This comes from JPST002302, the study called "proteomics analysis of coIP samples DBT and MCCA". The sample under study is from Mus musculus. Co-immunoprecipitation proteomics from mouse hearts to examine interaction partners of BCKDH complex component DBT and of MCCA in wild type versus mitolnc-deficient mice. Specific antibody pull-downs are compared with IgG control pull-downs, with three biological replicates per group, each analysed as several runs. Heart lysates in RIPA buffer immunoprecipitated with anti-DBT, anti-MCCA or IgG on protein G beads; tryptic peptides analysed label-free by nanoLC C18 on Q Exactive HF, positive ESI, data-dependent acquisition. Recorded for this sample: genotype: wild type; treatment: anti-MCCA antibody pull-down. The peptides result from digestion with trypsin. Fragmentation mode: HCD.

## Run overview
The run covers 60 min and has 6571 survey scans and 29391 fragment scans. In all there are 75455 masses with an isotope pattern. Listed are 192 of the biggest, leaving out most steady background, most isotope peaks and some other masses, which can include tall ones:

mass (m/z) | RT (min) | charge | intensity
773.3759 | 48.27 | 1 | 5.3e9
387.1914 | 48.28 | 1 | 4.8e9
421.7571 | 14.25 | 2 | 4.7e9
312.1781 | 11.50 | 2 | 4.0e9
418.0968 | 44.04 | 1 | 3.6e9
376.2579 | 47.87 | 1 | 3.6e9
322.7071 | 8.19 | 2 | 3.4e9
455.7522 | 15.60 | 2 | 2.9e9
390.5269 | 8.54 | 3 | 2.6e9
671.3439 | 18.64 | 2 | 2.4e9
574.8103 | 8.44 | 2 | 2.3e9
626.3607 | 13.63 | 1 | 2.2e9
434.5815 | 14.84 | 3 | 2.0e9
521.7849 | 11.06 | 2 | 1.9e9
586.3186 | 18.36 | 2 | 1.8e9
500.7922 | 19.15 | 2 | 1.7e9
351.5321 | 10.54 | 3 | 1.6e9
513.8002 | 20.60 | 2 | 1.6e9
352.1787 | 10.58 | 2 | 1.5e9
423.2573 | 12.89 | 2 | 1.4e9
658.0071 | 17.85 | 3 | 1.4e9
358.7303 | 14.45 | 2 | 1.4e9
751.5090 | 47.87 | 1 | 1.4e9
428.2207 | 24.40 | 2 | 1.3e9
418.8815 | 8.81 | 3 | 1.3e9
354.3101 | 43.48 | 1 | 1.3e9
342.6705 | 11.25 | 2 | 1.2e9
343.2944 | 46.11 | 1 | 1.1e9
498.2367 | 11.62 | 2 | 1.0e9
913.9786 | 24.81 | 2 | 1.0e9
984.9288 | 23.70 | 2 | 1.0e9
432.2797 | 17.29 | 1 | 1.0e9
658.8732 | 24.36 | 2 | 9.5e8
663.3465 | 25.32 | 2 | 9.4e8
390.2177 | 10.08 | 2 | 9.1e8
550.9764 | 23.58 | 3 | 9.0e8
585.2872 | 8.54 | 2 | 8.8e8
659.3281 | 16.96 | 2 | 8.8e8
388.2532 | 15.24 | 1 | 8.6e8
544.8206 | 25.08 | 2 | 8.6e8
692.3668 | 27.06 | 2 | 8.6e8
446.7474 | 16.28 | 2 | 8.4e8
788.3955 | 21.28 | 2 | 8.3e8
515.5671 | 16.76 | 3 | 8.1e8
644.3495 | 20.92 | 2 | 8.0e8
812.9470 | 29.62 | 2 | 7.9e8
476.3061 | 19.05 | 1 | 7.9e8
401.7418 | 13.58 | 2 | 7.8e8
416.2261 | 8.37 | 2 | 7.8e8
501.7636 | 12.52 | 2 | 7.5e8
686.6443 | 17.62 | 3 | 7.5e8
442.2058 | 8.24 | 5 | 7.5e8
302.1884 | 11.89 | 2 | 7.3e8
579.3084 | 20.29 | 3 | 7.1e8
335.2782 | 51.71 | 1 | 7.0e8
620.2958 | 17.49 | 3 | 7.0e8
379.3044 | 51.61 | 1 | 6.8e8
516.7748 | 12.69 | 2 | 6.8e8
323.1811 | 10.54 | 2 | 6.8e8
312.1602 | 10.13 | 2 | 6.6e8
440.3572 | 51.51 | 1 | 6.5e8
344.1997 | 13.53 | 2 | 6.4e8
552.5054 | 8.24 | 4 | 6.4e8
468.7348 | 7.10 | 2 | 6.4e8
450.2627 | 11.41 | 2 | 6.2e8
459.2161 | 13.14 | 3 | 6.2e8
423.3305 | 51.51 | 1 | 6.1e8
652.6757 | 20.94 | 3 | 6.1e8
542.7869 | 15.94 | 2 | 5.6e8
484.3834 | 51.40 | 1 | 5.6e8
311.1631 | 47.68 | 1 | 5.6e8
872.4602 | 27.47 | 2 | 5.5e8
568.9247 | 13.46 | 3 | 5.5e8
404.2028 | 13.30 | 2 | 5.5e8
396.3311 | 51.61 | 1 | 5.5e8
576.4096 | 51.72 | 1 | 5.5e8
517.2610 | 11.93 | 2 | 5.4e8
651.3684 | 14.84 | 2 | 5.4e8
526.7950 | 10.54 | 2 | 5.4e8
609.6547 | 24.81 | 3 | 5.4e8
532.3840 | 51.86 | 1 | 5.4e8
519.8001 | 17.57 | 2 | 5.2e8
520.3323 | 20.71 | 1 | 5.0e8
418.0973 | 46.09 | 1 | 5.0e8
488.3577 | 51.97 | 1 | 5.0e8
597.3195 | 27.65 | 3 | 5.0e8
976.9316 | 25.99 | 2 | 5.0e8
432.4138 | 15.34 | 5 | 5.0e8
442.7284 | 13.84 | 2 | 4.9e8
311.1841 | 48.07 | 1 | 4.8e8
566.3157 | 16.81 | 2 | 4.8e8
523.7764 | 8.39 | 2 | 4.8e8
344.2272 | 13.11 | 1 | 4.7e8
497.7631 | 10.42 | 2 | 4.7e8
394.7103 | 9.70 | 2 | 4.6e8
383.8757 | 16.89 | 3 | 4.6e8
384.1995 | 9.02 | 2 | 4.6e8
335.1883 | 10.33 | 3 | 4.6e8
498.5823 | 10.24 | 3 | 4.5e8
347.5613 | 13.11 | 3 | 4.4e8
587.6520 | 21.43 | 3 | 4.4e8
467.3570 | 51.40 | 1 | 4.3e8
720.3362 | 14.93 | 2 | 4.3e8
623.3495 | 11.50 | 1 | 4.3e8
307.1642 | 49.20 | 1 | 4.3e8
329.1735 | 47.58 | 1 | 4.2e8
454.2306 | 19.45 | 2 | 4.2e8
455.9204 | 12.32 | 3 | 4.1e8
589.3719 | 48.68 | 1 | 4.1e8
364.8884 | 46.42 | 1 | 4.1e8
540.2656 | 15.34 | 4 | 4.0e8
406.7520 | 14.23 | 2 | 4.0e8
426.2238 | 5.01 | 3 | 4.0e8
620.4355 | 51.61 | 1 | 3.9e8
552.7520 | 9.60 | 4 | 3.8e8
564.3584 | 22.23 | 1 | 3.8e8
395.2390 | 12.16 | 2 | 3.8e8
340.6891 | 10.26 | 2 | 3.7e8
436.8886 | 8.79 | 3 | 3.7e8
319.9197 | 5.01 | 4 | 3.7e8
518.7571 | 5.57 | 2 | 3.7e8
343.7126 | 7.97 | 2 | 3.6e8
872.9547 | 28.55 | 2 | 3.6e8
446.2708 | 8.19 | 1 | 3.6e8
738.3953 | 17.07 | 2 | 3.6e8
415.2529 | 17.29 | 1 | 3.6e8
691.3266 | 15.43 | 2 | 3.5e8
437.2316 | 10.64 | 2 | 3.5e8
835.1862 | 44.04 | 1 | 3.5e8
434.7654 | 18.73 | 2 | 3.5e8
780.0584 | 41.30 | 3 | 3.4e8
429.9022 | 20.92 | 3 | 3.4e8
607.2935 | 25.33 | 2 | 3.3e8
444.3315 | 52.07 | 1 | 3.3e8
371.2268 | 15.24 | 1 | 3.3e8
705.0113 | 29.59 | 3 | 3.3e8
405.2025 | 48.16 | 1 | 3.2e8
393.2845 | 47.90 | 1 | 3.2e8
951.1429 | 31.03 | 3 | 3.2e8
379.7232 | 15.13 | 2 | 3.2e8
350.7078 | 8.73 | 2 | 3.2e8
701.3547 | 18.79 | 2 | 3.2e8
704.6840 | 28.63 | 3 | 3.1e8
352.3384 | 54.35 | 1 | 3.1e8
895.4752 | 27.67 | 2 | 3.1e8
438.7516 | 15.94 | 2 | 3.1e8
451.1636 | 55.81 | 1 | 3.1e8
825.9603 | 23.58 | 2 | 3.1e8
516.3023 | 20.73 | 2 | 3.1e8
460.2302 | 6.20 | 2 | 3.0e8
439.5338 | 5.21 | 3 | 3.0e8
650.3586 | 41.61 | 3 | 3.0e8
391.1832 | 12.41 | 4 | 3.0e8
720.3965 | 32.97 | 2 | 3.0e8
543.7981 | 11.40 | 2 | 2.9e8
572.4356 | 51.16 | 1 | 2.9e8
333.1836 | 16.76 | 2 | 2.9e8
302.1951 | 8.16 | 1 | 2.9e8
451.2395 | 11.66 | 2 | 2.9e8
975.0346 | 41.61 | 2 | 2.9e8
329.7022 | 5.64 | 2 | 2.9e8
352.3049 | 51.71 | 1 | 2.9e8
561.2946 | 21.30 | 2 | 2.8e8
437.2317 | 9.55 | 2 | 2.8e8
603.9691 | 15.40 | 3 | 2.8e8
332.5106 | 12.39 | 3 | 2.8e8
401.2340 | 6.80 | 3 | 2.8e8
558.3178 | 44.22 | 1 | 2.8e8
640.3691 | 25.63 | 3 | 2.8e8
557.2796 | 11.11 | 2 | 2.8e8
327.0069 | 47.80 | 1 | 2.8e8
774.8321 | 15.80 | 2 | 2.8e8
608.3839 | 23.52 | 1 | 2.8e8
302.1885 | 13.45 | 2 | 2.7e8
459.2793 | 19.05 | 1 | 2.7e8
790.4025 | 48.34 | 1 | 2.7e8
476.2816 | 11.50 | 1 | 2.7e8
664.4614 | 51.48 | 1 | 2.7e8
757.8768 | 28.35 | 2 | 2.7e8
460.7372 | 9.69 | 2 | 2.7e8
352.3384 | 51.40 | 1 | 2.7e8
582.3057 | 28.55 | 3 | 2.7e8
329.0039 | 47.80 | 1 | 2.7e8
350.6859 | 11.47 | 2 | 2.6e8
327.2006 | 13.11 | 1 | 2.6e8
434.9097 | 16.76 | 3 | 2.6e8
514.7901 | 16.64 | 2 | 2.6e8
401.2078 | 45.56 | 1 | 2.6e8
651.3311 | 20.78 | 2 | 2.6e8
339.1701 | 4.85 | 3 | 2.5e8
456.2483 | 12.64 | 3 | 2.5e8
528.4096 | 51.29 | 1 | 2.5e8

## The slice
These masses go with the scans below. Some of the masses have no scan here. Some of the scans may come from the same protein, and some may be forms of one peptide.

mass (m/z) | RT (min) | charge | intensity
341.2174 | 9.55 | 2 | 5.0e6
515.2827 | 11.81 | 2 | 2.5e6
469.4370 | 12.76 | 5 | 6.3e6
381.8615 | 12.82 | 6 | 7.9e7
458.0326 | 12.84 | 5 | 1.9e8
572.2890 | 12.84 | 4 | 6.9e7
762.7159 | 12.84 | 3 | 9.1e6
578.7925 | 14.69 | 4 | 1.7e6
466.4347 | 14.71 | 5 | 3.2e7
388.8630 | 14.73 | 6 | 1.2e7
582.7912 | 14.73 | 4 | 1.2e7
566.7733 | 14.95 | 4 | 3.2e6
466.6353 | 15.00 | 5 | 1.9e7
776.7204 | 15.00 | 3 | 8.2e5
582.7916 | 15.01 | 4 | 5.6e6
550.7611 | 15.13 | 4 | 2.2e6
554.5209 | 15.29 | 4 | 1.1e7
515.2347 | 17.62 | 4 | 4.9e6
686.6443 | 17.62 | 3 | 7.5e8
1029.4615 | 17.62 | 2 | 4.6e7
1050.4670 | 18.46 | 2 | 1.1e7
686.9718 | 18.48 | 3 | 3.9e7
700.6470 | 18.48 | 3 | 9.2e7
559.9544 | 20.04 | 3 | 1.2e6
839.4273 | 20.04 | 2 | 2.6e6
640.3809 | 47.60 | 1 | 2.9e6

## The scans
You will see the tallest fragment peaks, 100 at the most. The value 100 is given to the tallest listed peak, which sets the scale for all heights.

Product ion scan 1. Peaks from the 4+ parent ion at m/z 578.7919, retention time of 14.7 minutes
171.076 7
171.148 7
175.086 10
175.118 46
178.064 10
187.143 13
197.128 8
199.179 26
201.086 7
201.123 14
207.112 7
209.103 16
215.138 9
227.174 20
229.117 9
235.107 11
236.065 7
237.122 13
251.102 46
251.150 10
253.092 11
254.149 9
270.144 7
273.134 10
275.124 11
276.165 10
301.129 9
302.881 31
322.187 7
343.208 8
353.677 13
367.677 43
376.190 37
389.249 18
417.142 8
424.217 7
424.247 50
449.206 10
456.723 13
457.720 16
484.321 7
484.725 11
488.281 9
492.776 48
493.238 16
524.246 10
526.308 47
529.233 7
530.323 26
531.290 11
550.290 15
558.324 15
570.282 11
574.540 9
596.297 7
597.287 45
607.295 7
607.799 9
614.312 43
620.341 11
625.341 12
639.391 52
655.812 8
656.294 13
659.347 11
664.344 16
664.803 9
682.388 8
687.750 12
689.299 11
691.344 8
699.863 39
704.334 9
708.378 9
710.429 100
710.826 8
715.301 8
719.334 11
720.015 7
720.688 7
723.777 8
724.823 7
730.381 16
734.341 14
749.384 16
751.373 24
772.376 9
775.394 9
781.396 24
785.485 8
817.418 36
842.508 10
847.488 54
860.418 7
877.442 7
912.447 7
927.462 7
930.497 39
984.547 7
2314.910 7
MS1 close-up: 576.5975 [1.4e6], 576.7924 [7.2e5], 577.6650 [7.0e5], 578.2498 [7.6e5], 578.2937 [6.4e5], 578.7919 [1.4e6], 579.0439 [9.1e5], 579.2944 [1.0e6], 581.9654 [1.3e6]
Matched peaks: y6 (710.429), y7 (847.488), y5 (639.391), y7²⁺ (424.247), y8²⁺ (492.776), y4 (526.308), y1 (175.118), b6-NH3 (597.287), b7-NH3²⁺ (367.677), b6 (614.312), y12²⁺ (699.863), b7²⁺ (376.190), b7 (751.373), y13²⁺ (781.396), y3 (389.249), int(HA) (209.103), y11²⁺ (664.344), b9²⁺ (493.238), b8²⁺ (457.720), y9²⁺ (550.290), int(VT) (201.123), b7-NH3 (734.341), b12-NH3²⁺ (656.294), int(LT-CO) (187.143), b9-NH3²⁺ (484.725), int(YA) (235.107), int(DH) (253.092), int(HH) (275.124), y2 (276.165), b8-NH3²⁺ (449.206), int(LH) (251.150), int(HY-CO) (273.134), y10²⁺ (607.799), prec-NH3⁴⁺ (574.540), int(LD) (229.117), int(HY) (301.129), b12²⁺ (664.803), int(LT) (215.138), y12-NH3²⁺ (691.344), int(LT-H2O) (197.128), b11²⁺ (607.295), int(YA-CO) (207.112), y19³⁺ (720.015), b13-NH3²⁺ (724.823), int(HAL) (322.187), y8 (984.547)
Shortlist:
* [+26.0157]-KSGVTDHYALDDHHALHLTR: 60%
* something unlisted: 40%

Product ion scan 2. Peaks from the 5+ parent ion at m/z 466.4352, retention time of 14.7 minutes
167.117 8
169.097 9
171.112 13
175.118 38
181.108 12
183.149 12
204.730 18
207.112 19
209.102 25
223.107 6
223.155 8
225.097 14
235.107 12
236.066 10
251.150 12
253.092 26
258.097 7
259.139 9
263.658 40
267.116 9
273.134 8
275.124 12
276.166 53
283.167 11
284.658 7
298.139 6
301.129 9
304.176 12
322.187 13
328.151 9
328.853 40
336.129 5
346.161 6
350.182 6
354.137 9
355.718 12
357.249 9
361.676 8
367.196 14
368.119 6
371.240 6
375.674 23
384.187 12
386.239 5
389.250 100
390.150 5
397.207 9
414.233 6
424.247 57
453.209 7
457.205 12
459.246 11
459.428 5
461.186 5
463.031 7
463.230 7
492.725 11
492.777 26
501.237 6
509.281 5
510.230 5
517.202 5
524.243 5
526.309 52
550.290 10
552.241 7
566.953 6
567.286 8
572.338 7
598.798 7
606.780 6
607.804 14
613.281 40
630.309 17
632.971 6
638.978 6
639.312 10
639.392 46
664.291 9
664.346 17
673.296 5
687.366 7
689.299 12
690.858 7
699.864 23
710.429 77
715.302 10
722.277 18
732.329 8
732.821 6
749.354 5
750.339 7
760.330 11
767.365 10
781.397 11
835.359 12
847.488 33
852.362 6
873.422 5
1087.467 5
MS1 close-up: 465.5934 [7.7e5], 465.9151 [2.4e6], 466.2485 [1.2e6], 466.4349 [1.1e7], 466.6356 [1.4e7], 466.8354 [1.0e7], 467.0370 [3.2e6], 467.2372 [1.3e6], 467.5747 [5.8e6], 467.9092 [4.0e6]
Matched peaks: y3 (389.250), y6 (710.429), y7²⁺ (424.247), y2 (276.166), y4 (526.309), y5 (639.392), y8³⁺ (328.853), b6-NH3 (613.281), y4²⁺ (263.658), y1 (175.118), y7 (847.488), int(DH) (253.092), y8²⁺ (492.777), int(HA) (209.102), b7-NH3²⁺ (375.674), y12²⁺ (699.864), int(YA-CO) (207.112), y11²⁺ (664.346), b6 (630.309), y10²⁺ (607.804), y9³⁺ (367.196), int(DH-CO) (225.097), b1 (171.112), int(HAL) (322.187), int(HH) (275.124), y6²⁺ (355.718), int(LH) (251.150), int(HA-CO) (181.108), b8-NH3²⁺ (457.205), int(YA) (235.107), b7²⁺ (384.187), y7³⁺ (283.167), b9-NH3²⁺ (492.725), int(HHAL) (459.246), y13²⁺ (781.397), b7 (767.365), y16³⁺+i (639.312), y9²⁺ (550.290), y2-NH3 (259.139), int(HY) (301.129), b4-NH3 (397.207), b12-NH3²⁺ (664.291), b13-H2O²⁺ (732.329), y14³⁺+i (567.286), int(LH-CO) (223.155), int(HY-CO) (273.134), y12-H2O²⁺ (690.858), b7-NH3 (750.339), prec-NH3⁵⁺+i (463.230), y10-H2O²⁺ (598.798), prec-NH3⁵⁺ (463.031), int(VTDH) (453.209), y14³⁺ (566.953), b11-NH3²⁺ (606.780), b3-NH3 (298.139), y16³⁺ (638.978), b9²⁺ (501.237), int(HHA) (346.161), b13-NH3²⁺ (732.821), b4 (414.233), int(DDH) (368.119), y3-H2O (371.240), int(TDHY) (517.202), b7-H2O (749.354), int(DHH) (390.150), int(DHHA) (461.186), y4-NH3 (509.281), a4 (386.239)
Shortlist:
* [+42.0106]-KSGVTDHYALDDHHALHLTR: 90%

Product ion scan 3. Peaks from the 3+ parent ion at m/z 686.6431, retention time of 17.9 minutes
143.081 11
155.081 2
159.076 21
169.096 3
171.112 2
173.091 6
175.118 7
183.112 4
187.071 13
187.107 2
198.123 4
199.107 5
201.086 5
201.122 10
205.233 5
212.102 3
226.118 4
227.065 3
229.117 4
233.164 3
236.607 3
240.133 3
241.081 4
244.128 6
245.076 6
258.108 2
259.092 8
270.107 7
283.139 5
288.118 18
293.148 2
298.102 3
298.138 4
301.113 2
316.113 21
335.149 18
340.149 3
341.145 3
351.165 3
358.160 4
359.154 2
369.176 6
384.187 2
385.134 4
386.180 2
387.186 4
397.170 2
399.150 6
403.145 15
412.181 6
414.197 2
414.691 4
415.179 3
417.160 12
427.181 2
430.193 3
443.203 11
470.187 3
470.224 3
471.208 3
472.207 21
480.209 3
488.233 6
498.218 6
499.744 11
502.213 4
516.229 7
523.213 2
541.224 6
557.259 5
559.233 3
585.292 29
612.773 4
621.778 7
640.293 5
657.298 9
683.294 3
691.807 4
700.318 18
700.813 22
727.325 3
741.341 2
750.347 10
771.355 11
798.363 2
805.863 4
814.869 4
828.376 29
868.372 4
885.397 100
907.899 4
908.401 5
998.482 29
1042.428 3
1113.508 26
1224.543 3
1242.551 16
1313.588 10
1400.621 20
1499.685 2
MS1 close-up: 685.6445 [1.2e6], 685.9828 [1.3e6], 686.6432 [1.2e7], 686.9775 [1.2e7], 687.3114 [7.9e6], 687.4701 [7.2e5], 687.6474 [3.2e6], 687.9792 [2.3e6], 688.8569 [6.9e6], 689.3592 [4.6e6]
Matched peaks: y8 (885.397), y9 (998.482), y7 (828.376), y4 (585.292), y10 (1113.508), y13²⁺ (700.813), int(GEE) (316.113), y3 (472.207), int(TG) (159.076), y13 (1400.621), y5 (700.318), y2 (335.149), int(TGE) (288.118), y11 (1242.551), int(SAED) (403.145), int(GE) (187.071), int(TGEE) (417.160), b2 (143.081), y8²⁺ (443.203), y9²⁺ (499.744), y6 (771.355), y12 (1313.588), int(EV-CO) (201.122), y14²⁺ (750.347), y12²⁺ (657.298), int(EE) (259.092), y11²⁺ (621.778), int(TGE-H2O) (270.107), y1 (175.118), b5-H2O (412.181), int(ED) (245.076), b3 (244.128), b6-H2O (541.224), int(AT) (173.091), int(AE) (201.086), b7-H2O (640.293), y10²⁺ (557.259), b4-H2O (283.139), y17²⁺+i (908.401), y8-NH3 (868.372), y15²⁺ (814.869), int(EV) (229.117), int(EE-H2O) (241.081), int(EVSA) (387.186), y7²⁺ (414.691), y15-H2O²⁺ (805.863), b3-H2O (226.118), y11-H2O²⁺ (612.773), y13-H2O²⁺ (691.807), int(EEV) (358.160), y17²⁺ (907.899), b11-H2O (1042.428), y5-NH3 (683.294), int(GEE-H2O) (298.102), int(EEV-H2O) (340.149), int(GEEV) (415.179), b6 (559.233), int(ED-H2O) (227.065), b8-H2O (727.325), y11-H2O (1224.543), int(VS-H2O) (169.096), b5 (430.193), y3²⁺ (236.607), b9-H2O (798.363), y14 (1499.685), int(ATGE) (359.154), y6²⁺ (386.180), y4²⁺ (293.148), int(VS) (187.107), int(LG) (171.112), int(AT-H2O) (155.081), int(GGAD) (301.113), y14-H2O²⁺ (741.341)
Shortlist:
* AATGEEVSAEDLGGADLHC[+57.0215]R: 99%

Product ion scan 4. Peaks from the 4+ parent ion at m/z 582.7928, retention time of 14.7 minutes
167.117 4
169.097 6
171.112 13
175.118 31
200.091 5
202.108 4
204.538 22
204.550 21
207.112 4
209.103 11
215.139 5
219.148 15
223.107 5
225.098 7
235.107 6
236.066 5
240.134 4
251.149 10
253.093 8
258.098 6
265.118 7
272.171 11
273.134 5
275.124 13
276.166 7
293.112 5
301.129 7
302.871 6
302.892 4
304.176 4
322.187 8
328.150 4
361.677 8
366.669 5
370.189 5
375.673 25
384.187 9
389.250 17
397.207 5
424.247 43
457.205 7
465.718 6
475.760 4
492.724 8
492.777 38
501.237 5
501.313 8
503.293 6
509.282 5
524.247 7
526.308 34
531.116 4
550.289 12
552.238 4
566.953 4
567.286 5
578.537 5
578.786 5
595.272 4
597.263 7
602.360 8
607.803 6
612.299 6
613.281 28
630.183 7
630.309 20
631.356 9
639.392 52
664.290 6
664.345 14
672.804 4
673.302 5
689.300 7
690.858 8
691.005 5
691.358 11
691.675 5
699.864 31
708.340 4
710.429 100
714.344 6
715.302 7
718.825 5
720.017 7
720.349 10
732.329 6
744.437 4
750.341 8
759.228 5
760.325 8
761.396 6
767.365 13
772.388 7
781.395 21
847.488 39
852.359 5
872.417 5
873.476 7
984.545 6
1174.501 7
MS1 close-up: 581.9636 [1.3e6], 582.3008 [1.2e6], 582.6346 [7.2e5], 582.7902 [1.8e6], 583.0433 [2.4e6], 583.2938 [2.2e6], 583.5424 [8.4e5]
The same neutral mass as scan 2, at another charge and at about the same time. Shared peaks include scan 2's y7²⁺, y8²⁺, y9²⁺, y10²⁺, y11²⁺, y12²⁺, y13²⁺ and y14³⁺.
Matched peaks: y6 (710.429), y5 (639.392), y7²⁺ (424.247), y7 (847.488), y8²⁺ (492.777), y4 (526.308), y12²⁺ (699.864), y1 (175.118), b6-NH3 (613.281), b7-NH3²⁺ (375.673), y13²⁺ (781.395), b6 (630.309), y3 (389.250), y11²⁺ (664.345), b1 (171.112), b7 (767.365), int(HH) (275.124), y9²⁺ (550.289), int(HA) (209.103), y12-H2O²⁺+i (691.358), y19³⁺+i (720.349), int(LH) (251.149), b7²⁺ (384.187), int(DH) (253.093), int(HAL) (322.187), b9-NH3²⁺ (492.724), b7-NH3 (750.341), y12-H2O²⁺ (690.858), y13-H2O²⁺ (772.388), int(DH-CO) (225.098), y2 (276.166), int(HY) (301.129), b8-NH3²⁺ (457.205), y19³⁺ (720.017), b13-H2O²⁺ (732.329), int(YA) (235.107), b8²⁺ (465.718), y10²⁺ (607.803), b12-NH3²⁺ (664.290), b6-H2O (612.299), y8 (984.545), b12²⁺+i (673.302), b9²⁺ (501.237), int(HY-CO) (273.134), prec-NH3⁴⁺+i (578.786), y18³⁺ (691.005), y14³⁺+i (567.286), int(LT) (215.139), b4-NH3 (397.207), prec-NH3⁴⁺ (578.537), y4-NH3 (509.282), y14³⁺ (566.953), b12²⁺ (672.804), int(YA-CO) (207.112), b2-H2O (240.134)
Shortlist:
* [+42.0106]-KSGVTDHYALDDHHALHLTR: 90%

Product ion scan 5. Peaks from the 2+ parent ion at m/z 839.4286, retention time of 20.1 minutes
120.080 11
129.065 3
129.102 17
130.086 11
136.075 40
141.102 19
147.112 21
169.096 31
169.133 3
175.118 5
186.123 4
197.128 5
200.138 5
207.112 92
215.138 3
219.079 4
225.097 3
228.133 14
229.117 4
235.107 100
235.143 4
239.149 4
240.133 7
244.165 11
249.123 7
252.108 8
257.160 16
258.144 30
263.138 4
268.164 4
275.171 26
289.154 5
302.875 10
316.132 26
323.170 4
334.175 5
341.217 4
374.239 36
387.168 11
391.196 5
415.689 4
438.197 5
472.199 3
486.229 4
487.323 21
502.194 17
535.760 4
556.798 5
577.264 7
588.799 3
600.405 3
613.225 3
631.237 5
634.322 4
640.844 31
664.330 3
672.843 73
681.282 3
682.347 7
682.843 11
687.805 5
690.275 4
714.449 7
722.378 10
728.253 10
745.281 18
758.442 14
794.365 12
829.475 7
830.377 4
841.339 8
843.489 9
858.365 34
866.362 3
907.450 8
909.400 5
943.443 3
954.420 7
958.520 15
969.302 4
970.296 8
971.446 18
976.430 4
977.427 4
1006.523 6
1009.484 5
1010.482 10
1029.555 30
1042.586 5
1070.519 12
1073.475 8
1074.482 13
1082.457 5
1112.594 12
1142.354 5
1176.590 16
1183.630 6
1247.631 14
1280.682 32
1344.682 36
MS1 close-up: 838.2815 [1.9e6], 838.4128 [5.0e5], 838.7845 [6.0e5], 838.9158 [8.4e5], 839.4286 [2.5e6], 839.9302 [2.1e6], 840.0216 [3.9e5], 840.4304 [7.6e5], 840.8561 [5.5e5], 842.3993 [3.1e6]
Matched peaks: b2 (235.107), a2 (207.112), y12²⁺ (672.843), imm(Y) (136.075), y3 (374.239), y12 (1344.682), y12-CH4SO (1280.682), y12-CH4SO²⁺ (640.844), int(PA) (169.096), y2-NH3 (258.144), y9 (1029.555), int(PAM[+15.9949]) (316.132), y2 (275.171), y4 (487.323), y1 (147.112), int(PA-CO) (141.102), y1-H2O (129.102), int(PAM[+15.9949]AD) (502.194), y10 (1176.590), y2-H2O (257.160), y8 (958.520), y11 (1247.631), int(NI) (228.133), y10-CH4SO (1112.594), y1-NH3 (130.086), int(PAM[+15.9949]A) (387.168), y13²⁺ (722.378), y7 (843.489), y6 (714.449), y11-CH4SO (1183.630), int(NI-CO) (200.138), y10-CH4SO²⁺ (556.798), int(PAM[+15.9949]ADE) (631.237), b3 (334.175), int(VP) (197.128), int(YV) (263.138), int(AM[+15.9949]) (219.079), int(YV-CO) (235.143), int(NII) (341.217), int(VPA) (268.164), y5 (600.405), y10²⁺ (588.799), int(VP-CO) (169.133), y12-NH3²⁺ (664.330), int(DENI) (472.199)
Shortlist:
* AYVPAM[+15.9949]ADENIIVQK: 99%

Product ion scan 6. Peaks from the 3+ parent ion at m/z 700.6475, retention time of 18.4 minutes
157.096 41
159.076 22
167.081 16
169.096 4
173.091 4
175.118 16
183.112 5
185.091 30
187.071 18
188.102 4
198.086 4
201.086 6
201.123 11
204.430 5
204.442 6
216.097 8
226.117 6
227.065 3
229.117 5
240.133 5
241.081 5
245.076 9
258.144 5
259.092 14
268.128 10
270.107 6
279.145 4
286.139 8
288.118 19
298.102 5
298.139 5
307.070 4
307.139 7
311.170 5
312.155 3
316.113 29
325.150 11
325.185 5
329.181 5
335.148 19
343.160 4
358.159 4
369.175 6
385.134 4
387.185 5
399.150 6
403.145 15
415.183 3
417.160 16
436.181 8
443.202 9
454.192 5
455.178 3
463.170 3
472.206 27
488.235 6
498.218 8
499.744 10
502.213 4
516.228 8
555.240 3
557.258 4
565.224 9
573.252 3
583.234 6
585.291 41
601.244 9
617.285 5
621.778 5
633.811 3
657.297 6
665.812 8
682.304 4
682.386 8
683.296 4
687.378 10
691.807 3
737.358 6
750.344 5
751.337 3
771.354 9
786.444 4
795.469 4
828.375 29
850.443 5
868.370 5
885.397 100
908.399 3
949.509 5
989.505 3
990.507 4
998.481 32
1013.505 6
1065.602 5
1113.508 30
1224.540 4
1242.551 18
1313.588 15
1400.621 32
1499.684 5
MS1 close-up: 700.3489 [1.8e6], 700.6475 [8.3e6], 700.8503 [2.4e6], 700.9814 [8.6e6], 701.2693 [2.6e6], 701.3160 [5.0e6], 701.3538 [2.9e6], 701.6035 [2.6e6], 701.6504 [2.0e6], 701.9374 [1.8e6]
Against scan 3, this peptide measures about 42.01 Da heavier. The peaks in common include scan 3's y10, y10²⁺, y11, y11²⁺, y12, y12²⁺, y14 and y14²⁺. Moved by the same mass: scan 3's b2 to 185.091, b3 to 286.139, b5 to 472.206, b6 to 601.244.
Matched peaks: y8 (885.397), a2 (157.096), y4 (585.291), y9 (998.481), b15 (1400.621), b2 (185.091), y10 (1113.508), y7 (828.375), int(GEE) (316.113), b5 (472.206), int(TG) (159.076), int(TGE) (288.118), y2 (335.148), int(GE) (187.071), y11 (1242.551), y1 (175.118), b2-H2O (167.081), int(TGEE) (417.160), int(SAED) (403.145), y12 (1313.588), int(EE) (259.092), int(EV-CO) (201.123), b4-H2O (325.150), y9²⁺ (499.744), b3-H2O (268.128), y6 (771.354), b6 (601.244), y8²⁺ (443.202), int(ED) (245.076), b3 (286.139), b6-H2O (583.234), int(AE) (201.086), int(TGE-H2O) (270.107), y12²⁺ (657.297), b5-H2O (454.192), y14²⁺ (750.344), y11²⁺ (621.778), y8-NH3 (868.370), int(GEE-H2O) (298.102), int(EV) (229.117), int(EE-H2O) (241.081), y14 (1499.684), int(EVSA) (387.185), a3 (258.144), int(EEV) (358.159), int(AT) (173.091), b4 (343.160), y5-NH3 (683.296), y10²⁺ (557.258), b7-H2O (682.304), y11-H2O (1224.540), int(GEEV) (415.183), y13-H2O²⁺ (691.807), int(ED-H2O) (227.065), a6 (573.252), y3-NH3 (455.178)
Shortlist:
* [+42.0106]-AATGEEVSAEDLGGADLHC[+57.0215]R: 85%
* something unlisted: 15%

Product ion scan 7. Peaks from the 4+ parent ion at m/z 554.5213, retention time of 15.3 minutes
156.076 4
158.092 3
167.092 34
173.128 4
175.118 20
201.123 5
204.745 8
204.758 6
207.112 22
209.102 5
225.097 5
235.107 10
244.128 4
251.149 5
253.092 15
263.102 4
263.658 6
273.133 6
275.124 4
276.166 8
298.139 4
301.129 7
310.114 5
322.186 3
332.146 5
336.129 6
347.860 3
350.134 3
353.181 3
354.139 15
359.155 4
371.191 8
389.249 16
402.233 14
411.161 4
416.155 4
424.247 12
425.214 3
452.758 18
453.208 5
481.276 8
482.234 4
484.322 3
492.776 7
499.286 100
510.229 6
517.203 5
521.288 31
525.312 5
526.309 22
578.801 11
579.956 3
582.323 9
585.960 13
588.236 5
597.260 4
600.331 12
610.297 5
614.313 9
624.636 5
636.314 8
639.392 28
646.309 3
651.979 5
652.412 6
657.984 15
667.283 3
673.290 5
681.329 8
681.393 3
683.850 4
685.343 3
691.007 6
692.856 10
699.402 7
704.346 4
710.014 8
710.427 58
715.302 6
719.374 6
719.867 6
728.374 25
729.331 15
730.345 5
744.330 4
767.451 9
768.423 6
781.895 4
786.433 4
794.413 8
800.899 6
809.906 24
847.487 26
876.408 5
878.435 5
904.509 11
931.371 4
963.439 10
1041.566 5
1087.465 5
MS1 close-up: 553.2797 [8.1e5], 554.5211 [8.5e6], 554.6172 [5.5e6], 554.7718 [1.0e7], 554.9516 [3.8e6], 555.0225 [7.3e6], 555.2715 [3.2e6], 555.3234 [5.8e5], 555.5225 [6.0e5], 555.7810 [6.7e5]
Matched peaks: y6 (710.427), y8²⁺ (521.288), y5 (639.392), y7 (847.487), y12²⁺ (728.374), y13²⁺ (809.906), int(YA-CO) (207.112), y4 (526.309), y1 (175.118), y3 (389.249), int(TDH) (354.139), int(DH) (253.092), y16³⁺ (657.984), y14³⁺ (585.960), y7²⁺ (424.247), y9²⁺ (578.801), int(YA) (235.107), y11²⁺ (692.856), y10²⁺ (636.314), y2 (276.166), y18³⁺ (710.014), int(HY) (301.129), y12-NH3²⁺ (719.867), int(TDH-H2O) (336.129), int(HY-CO) (273.133), y17³⁺ (691.007), y4²⁺ (263.658), y13-H2O²⁺ (800.899), y12-H2O²⁺ (719.374), int(DH-CO) (225.097), int(DH[+57.0215]) (310.114), y14²⁺ (878.435), int(HA) (209.102), int(TDHY) (517.203), int(LH) (251.149), int(H[+57.0215]H) (332.146), y8 (1041.566), int(VTDH) (453.208), int(VT) (201.123), b3 (244.128), int(DHY) (416.155), b6 (597.260), y11-H2O²⁺ (683.850), int(VT-CO) (173.128), int(HAL) (322.186), y8³⁺ (347.860), y1-NH3 (158.092)
Shortlist:
* SGVTDHYALDDH[+57.0215]HALHLTR: 45%
* SGVTDHYALDDHH[+57.0215]ALHLTR: 30%
* something unlisted: 25%
The doubt is over which residue is modified.

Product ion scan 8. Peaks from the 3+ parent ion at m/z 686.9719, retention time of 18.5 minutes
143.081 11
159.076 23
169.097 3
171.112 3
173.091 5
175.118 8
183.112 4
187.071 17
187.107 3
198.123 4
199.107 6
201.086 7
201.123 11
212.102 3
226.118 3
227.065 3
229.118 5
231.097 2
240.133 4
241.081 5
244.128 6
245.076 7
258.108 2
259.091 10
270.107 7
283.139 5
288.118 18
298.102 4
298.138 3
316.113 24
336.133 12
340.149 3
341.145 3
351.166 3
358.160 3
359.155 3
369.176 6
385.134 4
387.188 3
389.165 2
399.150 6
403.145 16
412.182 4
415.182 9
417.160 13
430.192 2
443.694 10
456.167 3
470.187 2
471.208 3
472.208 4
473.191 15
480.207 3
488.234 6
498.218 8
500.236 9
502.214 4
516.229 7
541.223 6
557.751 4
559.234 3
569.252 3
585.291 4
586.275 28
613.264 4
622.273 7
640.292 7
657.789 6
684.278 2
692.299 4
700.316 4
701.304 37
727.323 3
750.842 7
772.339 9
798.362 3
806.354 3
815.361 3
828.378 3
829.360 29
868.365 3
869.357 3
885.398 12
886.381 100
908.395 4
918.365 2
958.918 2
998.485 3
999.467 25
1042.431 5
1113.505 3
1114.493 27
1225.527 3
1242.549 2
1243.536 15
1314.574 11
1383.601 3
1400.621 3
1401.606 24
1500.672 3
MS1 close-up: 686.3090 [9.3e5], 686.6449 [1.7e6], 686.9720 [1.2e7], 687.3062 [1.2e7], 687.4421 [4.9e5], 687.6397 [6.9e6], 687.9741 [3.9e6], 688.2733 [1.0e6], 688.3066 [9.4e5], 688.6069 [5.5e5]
Matched peaks: none
Shortlist: no reliable match

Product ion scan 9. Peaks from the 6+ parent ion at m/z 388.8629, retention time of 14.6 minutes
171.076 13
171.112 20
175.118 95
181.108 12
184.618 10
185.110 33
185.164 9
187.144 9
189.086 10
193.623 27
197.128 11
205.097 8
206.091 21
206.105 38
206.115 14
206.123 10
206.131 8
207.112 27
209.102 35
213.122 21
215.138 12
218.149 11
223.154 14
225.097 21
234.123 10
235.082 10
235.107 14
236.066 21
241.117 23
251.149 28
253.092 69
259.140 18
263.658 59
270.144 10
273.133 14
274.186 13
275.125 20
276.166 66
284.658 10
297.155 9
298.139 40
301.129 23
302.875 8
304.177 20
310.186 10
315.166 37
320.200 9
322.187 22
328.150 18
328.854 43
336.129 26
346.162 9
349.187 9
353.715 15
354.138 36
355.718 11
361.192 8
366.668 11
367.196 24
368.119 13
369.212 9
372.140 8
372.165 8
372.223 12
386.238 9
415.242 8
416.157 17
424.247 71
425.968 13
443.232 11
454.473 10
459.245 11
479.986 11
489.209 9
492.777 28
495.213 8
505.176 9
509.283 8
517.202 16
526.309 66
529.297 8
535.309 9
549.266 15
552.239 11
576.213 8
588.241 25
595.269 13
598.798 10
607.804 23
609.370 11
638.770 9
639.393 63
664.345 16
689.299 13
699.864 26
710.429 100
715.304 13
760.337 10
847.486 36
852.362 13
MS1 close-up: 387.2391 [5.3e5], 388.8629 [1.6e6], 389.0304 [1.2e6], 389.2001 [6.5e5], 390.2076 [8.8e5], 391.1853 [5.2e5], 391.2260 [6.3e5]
Same neutral mass as scan 2, at another charge and at about the same time. Recurring here: scan 2's y7, y7²⁺, y8²⁺, y8³⁺, y9³⁺, y10²⁺, y11²⁺ and y12²⁺.
Matched peaks: y6 (710.429), y1 (175.118), y7²⁺ (424.247), int(DH) (253.092), y4 (526.309), y2 (276.166), y5 (639.393), y4²⁺ (263.658), y8³⁺ (328.854), b3-NH3 (298.139), b3 (315.166), int(TDH) (354.138), y7 (847.486), int(HA) (209.102), int(LH) (251.149), y8²⁺ (492.777), int(YA-CO) (207.112), int(TDH-H2O) (336.129), y12²⁺ (699.864), y9³⁺ (367.196), b2-NH3 (241.117), int(HY) (301.129), y10²⁺ (607.804), int(HAL) (322.187), int(DH-CO) (225.097), int(HH) (275.125), b1 (171.112), y2-NH3 (259.140), int(DHY) (416.157), y11²⁺ (664.345), int(TDHY) (517.202), b10-NH3²⁺ (549.266), int(LH-CO) (223.154), int(HY-CO) (273.133), int(YA) (235.107), int(DDH) (368.119), int(LT) (215.138), int(HA-CO) (181.108), y3-NH3 (372.223), int(LT-H2O) (197.128), y6²⁺ (355.718), int(HHAL) (459.245), y11³⁺ (443.232), y10-H2O²⁺ (598.798), int(DDHH) (505.176), b3-H2O (297.155), int(LT-CO) (187.144), int(HHA) (346.162), y5²⁺ (320.200), y7-H2O²⁺ (415.242), y4-NH3 (509.283), int(HYA) (372.165)
Shortlist:
* [+42.0106]-KSGVTDHYALDDHHALHLTR: 90%

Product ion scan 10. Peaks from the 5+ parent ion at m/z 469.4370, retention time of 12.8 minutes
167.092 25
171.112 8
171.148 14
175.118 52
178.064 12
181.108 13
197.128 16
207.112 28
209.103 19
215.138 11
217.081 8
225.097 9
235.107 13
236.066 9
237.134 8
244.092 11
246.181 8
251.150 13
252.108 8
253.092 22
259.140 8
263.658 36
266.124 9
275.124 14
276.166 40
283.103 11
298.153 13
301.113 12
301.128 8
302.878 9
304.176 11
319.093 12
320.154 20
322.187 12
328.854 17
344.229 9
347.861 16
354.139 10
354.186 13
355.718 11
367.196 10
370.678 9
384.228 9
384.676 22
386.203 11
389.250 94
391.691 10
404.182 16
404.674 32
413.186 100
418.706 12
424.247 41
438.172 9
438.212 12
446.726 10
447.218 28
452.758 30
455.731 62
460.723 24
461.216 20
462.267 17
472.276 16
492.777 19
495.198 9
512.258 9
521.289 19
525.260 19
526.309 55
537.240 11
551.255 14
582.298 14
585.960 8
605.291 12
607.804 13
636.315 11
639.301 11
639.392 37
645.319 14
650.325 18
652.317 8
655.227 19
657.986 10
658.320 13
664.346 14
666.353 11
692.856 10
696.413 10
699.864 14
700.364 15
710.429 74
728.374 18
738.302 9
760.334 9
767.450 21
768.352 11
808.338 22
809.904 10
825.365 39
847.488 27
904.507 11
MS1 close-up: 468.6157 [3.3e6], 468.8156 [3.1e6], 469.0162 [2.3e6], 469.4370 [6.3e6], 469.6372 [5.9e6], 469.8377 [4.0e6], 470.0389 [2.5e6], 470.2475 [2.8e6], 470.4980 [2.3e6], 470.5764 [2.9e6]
Compared with scan 4, the neutral mass is about 15.01 Da heavier. Shared peaks include that scan's y5, y6, y7, y7²⁺, y8²⁺, y10²⁺, y11²⁺ and y12²⁺. Moved by the same mass, divided by the ion's charge: scan 4's b6 to 645.319, b7²⁺ to 391.691.
Matched peaks: y3 (389.250), y6 (710.429), y4 (526.309), y1 (175.118), y7²⁺ (424.247), y2 (276.166), y5 (639.392), y4²⁺ (263.658), y7 (847.488), y8²⁺ (492.777), y8³⁺ (328.854), y12²⁺+i (700.364), y11²⁺ (664.346), y12²⁺ (699.864), b6 (645.319), y10²⁺ (607.804), y15³⁺ (605.291), int(HAL) (322.187), y6²⁺ (355.718), int(TDH) (354.139), b7²⁺ (391.691), y9³⁺ (367.196), y2-NH3 (259.140)
Shortlist:
* K[+57.0215]SGVTDHYALDDHHALHLTR: 65%
* something unlisted: 35%

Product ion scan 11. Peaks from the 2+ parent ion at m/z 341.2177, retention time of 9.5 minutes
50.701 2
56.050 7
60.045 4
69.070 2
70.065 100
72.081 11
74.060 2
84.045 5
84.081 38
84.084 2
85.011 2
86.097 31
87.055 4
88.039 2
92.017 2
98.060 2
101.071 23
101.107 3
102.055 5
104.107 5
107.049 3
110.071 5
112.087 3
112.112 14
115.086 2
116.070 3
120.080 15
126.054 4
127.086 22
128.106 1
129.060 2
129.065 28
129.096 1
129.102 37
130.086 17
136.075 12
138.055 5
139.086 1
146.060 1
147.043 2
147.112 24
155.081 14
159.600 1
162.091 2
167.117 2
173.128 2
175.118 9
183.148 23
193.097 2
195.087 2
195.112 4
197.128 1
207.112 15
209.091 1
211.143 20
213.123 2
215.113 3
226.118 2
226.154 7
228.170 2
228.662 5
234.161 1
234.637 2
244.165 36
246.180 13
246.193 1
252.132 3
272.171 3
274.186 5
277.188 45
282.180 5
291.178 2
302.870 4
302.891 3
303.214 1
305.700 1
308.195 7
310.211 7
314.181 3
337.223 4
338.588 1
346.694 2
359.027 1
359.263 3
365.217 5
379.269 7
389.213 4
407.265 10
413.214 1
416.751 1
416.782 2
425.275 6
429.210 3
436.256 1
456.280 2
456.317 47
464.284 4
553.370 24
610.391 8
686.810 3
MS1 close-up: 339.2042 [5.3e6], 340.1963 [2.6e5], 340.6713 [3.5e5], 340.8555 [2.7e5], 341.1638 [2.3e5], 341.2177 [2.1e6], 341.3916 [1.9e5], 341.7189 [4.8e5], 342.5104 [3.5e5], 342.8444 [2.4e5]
Matched peaks: imm(P) (70.065), y4 (456.317), y5²⁺ (277.188), imm(K-NH3) (84.081), y1-H2O (129.102), imm(L/I) (86.097), b2 (129.065), y5 (553.370), y1 (147.112), a2 (101.071), int(PL-CO) (183.148), int(GP-CO) (127.086), int(PL) (211.143), y1-NH3 (130.086), int(GP) (155.081), y2 (246.180), imm(V) (72.081), int(PPLV) (407.265), y6 (610.391), int(PPL) (308.195), int(PLV) (310.211), y4²⁺ (228.662), int(GPPL) (365.217), int(PP) (195.112), int(GPP) (252.132), y3 (359.263), imm(K) (101.107), y2-H2O (228.170), int(PP-CO) (167.117), b3 (226.118), y6²⁺ (305.700), b5 (436.256)
Shortlist:
* AGPPLVK: 99%

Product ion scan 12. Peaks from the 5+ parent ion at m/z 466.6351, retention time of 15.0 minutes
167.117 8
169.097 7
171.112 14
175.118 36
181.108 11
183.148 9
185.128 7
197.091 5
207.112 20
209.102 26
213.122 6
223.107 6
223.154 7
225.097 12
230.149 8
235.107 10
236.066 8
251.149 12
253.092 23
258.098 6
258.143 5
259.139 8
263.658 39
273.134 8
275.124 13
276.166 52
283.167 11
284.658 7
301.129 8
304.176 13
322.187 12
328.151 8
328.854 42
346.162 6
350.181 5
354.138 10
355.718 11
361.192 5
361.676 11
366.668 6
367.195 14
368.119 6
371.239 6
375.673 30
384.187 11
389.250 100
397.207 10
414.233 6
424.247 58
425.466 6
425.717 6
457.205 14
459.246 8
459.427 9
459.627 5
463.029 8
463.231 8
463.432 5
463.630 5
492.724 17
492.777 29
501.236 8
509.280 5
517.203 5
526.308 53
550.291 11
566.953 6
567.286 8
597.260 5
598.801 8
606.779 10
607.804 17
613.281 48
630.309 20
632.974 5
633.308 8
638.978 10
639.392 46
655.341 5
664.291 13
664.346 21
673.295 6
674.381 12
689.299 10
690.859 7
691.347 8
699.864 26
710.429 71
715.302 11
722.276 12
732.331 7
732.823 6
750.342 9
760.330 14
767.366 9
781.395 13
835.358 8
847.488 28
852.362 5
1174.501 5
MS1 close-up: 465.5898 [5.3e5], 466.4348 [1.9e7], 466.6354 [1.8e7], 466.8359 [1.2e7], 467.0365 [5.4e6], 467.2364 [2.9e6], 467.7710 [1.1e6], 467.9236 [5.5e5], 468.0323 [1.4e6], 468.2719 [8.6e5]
Compared with scan 4, the neutral mass is about 1.00 Da heavier. Shared peaks include scan 4's y7²⁺, y8²⁺, y9²⁺, y10²⁺, y11²⁺, y12²⁺, y13²⁺ and y14³⁺.
Matched peaks: y3 (389.250), y6 (710.429), y7²⁺ (424.247), y4 (526.308), y2 (276.166), y5 (639.392), y8³⁺ (328.854), y4²⁺ (263.658), y1 (175.118), y8²⁺ (492.777), y7 (847.488), int(HA) (209.102), y12²⁺ (699.864), int(DH) (253.092), y11²⁺ (664.346), int(YA-CO) (207.112), b9-H2O²⁺ (492.724), y10²⁺ (607.804), y9³⁺ (367.195), int(HH) (275.124), y13²⁺ (781.395), b12-H2O²⁺ (664.291), int(LH) (251.149), int(HAL) (322.187), int(DH-CO) (225.097), y9²⁺ (550.291), y6²⁺ (355.718), y7³⁺ (283.167), int(HA-CO) (181.108), int(YA) (235.107), y16³⁺ (638.978), b11-H2O²⁺ (606.779), int(TDH) (354.138), y14³⁺+i (567.286), y10-H2O²⁺ (598.801), y12-NH3²⁺ (691.347), b2 (259.139), int(HY) (301.129), int(HHAL) (459.246), prec-NH3⁵⁺ (463.231), int(HY-CO) (273.134), prec-H2O⁵⁺ (463.029), y12-H2O²⁺ (690.859), int(LH-CO) (223.154), int(AL) (185.128), y14³⁺ (566.953), int(HHA) (346.162), b13-H2O²⁺ (732.823), int(DDH) (368.119), y3-H2O (371.239), int(GVT) (258.143), prec-NH3⁵⁺+i (463.432), y4-NH3 (509.280), int(TDHY) (517.203), y11-H2O²⁺ (655.341), prec-NH3⁵⁺+2i (463.630)
Shortlist:
* [+43.0058]-KSGVTDHYALDDHHALHLTR: 75%
* something unlisted: 25%

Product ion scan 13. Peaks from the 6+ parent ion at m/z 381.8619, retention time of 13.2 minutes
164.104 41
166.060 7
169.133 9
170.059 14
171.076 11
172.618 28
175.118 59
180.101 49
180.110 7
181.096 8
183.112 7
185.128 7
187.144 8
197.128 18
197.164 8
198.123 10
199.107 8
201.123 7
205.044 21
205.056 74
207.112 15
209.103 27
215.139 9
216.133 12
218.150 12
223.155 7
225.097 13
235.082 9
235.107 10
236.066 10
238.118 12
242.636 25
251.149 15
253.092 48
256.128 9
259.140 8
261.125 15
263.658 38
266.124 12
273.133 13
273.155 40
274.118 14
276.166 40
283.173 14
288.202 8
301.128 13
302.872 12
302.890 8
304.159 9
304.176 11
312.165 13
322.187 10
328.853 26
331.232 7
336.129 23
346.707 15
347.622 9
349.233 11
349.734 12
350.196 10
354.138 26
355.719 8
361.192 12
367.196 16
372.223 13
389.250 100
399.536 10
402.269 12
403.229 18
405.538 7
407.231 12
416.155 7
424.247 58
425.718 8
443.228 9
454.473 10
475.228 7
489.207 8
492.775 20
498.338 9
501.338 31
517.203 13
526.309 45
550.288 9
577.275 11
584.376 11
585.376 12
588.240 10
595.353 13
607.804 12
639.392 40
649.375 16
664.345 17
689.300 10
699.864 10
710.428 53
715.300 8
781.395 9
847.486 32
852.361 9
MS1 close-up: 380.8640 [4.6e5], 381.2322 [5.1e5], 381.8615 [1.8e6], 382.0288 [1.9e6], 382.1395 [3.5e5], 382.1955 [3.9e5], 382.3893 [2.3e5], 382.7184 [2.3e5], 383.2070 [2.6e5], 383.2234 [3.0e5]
Compared with scan 9, the neutral mass is about 42.01 Da lighter. Shared peaks include scan 9's y7²⁺, y8²⁺, y8³⁺, y9³⁺, y10²⁺, y11²⁺, y11³⁺ and y12²⁺. Shifted by that mass: that scan's b3 to 273.155.
Matched peaks: y3 (389.250), y1 (175.118), y7²⁺ (424.247), y6 (710.428), int(DH) (253.092), y4 (526.309), y5 (639.392), b3 (273.155), y2 (276.166), y4²⁺ (263.658), y7 (847.486), int(HA) (209.103), int(TDH) (354.138), y8³⁺ (328.853), int(TDH-H2O) (336.129), y8²⁺ (492.775), int(LT-H2O) (197.128), y11²⁺ (664.345), y9³⁺ (367.196), int(YA-CO) (207.112), int(LH) (251.149), int(HY-CO) (273.133), int(DH-CO) (225.097), int(TDHY) (517.203), b4 (372.223), int(HY) (301.128), y10²⁺ (607.804), b2 (216.133), int(HAL) (322.187), y12²⁺ (699.864), b2-H2O (198.123), int(YA) (235.107), y13²⁺ (781.395), b3-NH3 (256.128), y9²⁺ (550.288), y11³⁺ (443.228), int(LT) (215.139), int(LT-CO) (187.144), y2-NH3 (259.140), b2-NH3 (199.107), y6²⁺ (355.719), y10³⁺ (405.538), int(VT-H2O) (183.112), int(LH-CO) (223.155), int(VT) (201.123), int(AL) (185.128), int(DHY) (416.155)
Shortlist:
* KSGVTDHYALDDHHALHLTR: 99%

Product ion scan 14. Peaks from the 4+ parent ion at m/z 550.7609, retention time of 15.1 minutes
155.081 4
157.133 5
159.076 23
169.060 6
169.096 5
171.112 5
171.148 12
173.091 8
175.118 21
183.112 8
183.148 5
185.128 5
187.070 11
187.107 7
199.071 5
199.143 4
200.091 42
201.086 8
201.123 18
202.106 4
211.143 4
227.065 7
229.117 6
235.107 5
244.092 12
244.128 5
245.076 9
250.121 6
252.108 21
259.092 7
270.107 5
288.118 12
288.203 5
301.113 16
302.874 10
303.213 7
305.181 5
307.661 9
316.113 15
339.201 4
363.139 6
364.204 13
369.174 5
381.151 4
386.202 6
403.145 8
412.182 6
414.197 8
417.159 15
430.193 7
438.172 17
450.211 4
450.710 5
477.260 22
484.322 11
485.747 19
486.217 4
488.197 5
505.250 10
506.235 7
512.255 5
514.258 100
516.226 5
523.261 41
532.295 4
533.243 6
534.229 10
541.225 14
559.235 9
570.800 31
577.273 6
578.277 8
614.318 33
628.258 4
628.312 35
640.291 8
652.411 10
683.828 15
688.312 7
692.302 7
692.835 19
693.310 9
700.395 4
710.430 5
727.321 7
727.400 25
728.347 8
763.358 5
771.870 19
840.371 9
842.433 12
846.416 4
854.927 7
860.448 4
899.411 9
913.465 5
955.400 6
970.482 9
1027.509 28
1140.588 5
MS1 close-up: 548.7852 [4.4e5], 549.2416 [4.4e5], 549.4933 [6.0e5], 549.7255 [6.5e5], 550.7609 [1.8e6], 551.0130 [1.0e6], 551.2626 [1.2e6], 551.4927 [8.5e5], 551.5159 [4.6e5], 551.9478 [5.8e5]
Compared with scan 3, the neutral mass is about 142.11 Da heavier. The peaks in common include that scan's b3, b5 and b6. Shifted by that mass, divided by the ion's charge: scan 3's y2 to 477.260 (y3 here), y3 to 614.318 (y4 here), y3²⁺ to 307.661 (y4²⁺ here), y4 to 727.400 (y5 here), y4²⁺ to 364.204 (y5²⁺ here).
Matched peaks: y9²⁺ (514.258), y11²⁺ (628.312), y4 (614.318), y10²⁺ (570.800), y9 (1027.509), y5 (727.400), int(TG) (159.076), y3 (477.260), y12²⁺ (692.835), y14²⁺ (771.870), y8²⁺ (485.747), int(EV-CO) (201.123), int(GGAD) (301.113), int(TGEE) (417.159), y12-H2O²⁺ (683.828), int(GEE) (316.113), b6-H2O (541.225), y5²⁺ (364.204), int(TGE) (288.118), y6 (842.433), int(GAD) (244.092), int(GE) (187.070), y9-H2O²⁺ (505.250), y8 (970.482), int(ED) (245.076), y4²⁺ (307.661), b6 (559.235), int(AT) (173.091), int(AE) (201.086), y13²⁺ (728.347), int(SAED) (403.145), b7-H2O (640.291), b8-H2O (727.321), int(EE) (259.092), y2 (303.213), int(VS) (187.107), int(ED-H2O) (227.065), b5 (430.193), b5-H2O (412.182), int(GE-H2O) (169.060), int(EV) (229.117), int(LG) (171.112), int(TGE-H2O) (270.107), b3 (244.128), y14-NH3²⁺ (763.358), int(VS-H2O) (169.096), y7 (913.465), y10 (1140.588), int(AT-H2O) (155.081)
Shortlist:
* AATGEEVSAEDLGGADLHC[+71.0371]RK: 90%

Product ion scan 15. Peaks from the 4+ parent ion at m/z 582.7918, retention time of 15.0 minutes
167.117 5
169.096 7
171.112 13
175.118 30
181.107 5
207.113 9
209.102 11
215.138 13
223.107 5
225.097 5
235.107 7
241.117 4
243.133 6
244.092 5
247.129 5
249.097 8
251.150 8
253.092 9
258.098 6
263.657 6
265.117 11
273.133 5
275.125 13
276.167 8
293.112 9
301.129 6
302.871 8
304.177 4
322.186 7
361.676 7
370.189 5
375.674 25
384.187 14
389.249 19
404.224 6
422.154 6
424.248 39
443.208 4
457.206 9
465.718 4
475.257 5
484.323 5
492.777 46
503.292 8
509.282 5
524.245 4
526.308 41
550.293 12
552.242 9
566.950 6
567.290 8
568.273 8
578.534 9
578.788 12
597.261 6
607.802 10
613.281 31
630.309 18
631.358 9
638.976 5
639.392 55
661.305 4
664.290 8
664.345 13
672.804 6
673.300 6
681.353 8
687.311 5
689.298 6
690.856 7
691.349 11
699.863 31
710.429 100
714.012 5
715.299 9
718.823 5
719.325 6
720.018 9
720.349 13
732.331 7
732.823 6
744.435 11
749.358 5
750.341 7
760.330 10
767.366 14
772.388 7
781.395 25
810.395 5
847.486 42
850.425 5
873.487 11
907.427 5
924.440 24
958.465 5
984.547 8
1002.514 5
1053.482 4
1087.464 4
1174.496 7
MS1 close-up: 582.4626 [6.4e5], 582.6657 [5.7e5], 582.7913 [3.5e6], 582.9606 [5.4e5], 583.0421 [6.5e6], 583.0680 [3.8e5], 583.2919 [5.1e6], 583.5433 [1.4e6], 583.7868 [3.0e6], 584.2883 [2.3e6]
The same neutral mass as scan 2, in a different charge state and at about the same time. Shared peaks include scan 2's y8²⁺, y9²⁺, y10²⁺, y11²⁺, y12²⁺, y13²⁺, y14³⁺ and y16³⁺.
Matched peaks: y6 (710.429), y5 (639.392), y8²⁺ (492.777), y7 (847.486), y4 (526.308), y7²⁺ (424.248), y12²⁺ (699.863), b6-NH3 (613.281), y1 (175.118), y13²⁺ (781.395), b7-NH3²⁺ (375.674), y3 (389.249), b6 (630.309), b7 (767.366), b7²⁺ (384.187), y19³⁺+i (720.349), int(HH) (275.125), b1 (171.112), int(LT) (215.138), y11²⁺ (664.345), y9²⁺ (550.293), prec-NH3⁴⁺+i (578.788), int(HA) (209.102), y12-NH3²⁺ (691.349), y10²⁺ (607.802), prec-NH3⁴⁺ (578.534), b8-NH3²⁺ (457.206), int(YA-CO) (207.113), int(DH) (253.092), y19³⁺ (720.018), y2 (276.167), b12-NH3²⁺ (664.290), int(LH) (251.150), y14³⁺+i (567.290), y8 (984.547), y12-H2O²⁺ (690.856), int(HAL) (322.186), b7-NH3 (750.341), b13-H2O²⁺ (732.331), y13-H2O²⁺ (772.388), int(YA) (235.107), b12²⁺+i (673.300), b13-NH3²⁺ (732.823), y14³⁺ (566.950), y4²⁺ (263.657), int(HY) (301.129), b12²⁺ (672.804), int(DH-CO) (225.097), y4-NH3 (509.282), int(HA-CO) (181.107), y16³⁺ (638.976), int(HY-CO) (273.133), b7-H2O (749.358), int(HH-CO) (247.129), b2-NH3 (241.117), b8²⁺ (465.718)
Shortlist:
* [+42.0106]-KSGVTDHYALDDHHALHLTR: 90%

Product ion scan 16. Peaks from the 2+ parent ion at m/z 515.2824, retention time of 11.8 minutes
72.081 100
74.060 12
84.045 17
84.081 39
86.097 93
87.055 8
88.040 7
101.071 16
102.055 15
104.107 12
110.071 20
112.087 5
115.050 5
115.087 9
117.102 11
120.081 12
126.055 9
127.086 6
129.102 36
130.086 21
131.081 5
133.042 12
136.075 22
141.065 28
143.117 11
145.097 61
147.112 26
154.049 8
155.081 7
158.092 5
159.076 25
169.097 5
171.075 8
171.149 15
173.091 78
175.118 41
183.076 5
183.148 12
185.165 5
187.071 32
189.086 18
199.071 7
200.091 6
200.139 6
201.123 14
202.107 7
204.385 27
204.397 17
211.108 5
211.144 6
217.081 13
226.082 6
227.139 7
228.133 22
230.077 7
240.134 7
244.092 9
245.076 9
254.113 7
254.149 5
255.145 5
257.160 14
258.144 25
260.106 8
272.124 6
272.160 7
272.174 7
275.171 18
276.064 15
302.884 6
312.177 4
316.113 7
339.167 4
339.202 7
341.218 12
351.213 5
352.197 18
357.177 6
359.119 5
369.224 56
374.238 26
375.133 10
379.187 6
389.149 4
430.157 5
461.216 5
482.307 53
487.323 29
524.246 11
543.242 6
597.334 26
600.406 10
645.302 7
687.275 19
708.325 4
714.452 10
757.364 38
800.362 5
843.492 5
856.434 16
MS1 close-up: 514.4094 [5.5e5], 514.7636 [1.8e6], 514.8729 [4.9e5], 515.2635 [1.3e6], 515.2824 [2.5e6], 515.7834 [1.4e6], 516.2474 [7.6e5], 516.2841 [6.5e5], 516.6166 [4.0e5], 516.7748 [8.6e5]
Relative to scan 5, the neutral mass is about 648.29 Da lighter. Shared peaks include scan 5's y1, y2, y3, y4, y5, y6 and y7.
Matched peaks: imm(V) (72.081), imm(L/I) (86.097), imm(K-NH3) (84.081), y1-H2O (129.102), b2 (187.071), y4 (487.323), y1 (147.112), y3 (374.238), a2 (159.076), y2-NH3 (258.144), y1-NH3 (130.086), y2 (275.171), imm(E-H2O) (84.045), imm(Q) (101.071), imm(E) (102.055), y2-H2O (257.160), int(NII) (341.218), y5 (600.406), y6 (714.452), imm(N) (87.055), imm(D) (88.040), b3 (316.113), int(ENI) (357.177), b5 (543.242), y7 (843.492), int(DEN) (359.119), b4 (430.157), int(ENI-H2O) (339.167)
Shortlist:
* ADENIIVQK: 99%

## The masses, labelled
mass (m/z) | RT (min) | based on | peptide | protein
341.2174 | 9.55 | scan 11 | AGPPLVK | Mccc2
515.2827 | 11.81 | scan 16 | ADENIIVQK | Mccc2
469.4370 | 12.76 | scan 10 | K[+57.0215]SGVTDHYALDDHHALHLTR (uncertain) | Mccc2, if the peptide is right
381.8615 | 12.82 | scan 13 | KSGVTDHYALDDHHALHLTR | Mccc2
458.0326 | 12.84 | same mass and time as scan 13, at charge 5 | KSGVTDHYALDDHHALHLTR | Mccc2
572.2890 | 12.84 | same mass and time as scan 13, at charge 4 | KSGVTDHYALDDHHALHLTR | Mccc2
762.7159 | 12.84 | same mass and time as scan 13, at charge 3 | KSGVTDHYALDDHHALHLTR | Mccc2
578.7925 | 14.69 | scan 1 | [+26.0157]-KSGVTDHYALDDHHALHLTR (uncertain) | Mccc2, if the peptide is right
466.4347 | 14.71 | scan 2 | [+42.0106]-KSGVTDHYALDDHHALHLTR | Mccc2
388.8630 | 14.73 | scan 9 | [+42.0106]-KSGVTDHYALDDHHALHLTR | Mccc2
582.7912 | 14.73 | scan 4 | [+42.0106]-KSGVTDHYALDDHHALHLTR | Mccc2
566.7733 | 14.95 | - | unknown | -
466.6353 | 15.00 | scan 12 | [+43.0058]-KSGVTDHYALDDHHALHLTR (uncertain) | Mccc2, if the peptide is right
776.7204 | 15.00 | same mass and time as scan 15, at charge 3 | [+42.0106]-KSGVTDHYALDDHHALHLTR | Mccc2
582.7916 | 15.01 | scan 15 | [+42.0106]-KSGVTDHYALDDHHALHLTR | Mccc2
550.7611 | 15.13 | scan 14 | AATGEEVSAEDLGGADLHC[+71.0371]RK | Mccc2
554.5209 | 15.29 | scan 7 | SGVTDHYALDDH[+57.0215]HALHLTR (only a guess) | Mccc2, if the peptide is right
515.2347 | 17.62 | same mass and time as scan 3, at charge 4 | AATGEEVSAEDLGGADLHC[+57.0215]R | Mccc2
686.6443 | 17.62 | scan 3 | AATGEEVSAEDLGGADLHC[+57.0215]R | Mccc2
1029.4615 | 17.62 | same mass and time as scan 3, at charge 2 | AATGEEVSAEDLGGADLHC[+57.0215]R | Mccc2
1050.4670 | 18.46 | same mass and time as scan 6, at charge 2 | [+42.0106]-AATGEEVSAEDLGGADLHC[+57.0215]R | Mccc2
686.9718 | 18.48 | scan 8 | unknown | -
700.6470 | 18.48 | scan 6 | [+42.0106]-AATGEEVSAEDLGGADLHC[+57.0215]R | Mccc2
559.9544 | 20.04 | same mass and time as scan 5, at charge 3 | AYVPAM[+15.9949]ADENIIVQK | Mccc2
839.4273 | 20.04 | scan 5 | AYVPAM[+15.9949]ADENIIVQK | Mccc2
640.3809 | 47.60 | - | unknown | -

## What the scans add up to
- Scans 2, 3, 4, 5, 6, 9, 11, 13, 14, 15 and 16: 6 peptides of Methylcrotonoyl-CoA carboxylase beta chain, mitochondrial (Mccc2, Q3ULD5). These scans cover residues 221-235 and 242-288 of its 563 residues. Scans 1, 7, 10 and 12 may belong here too.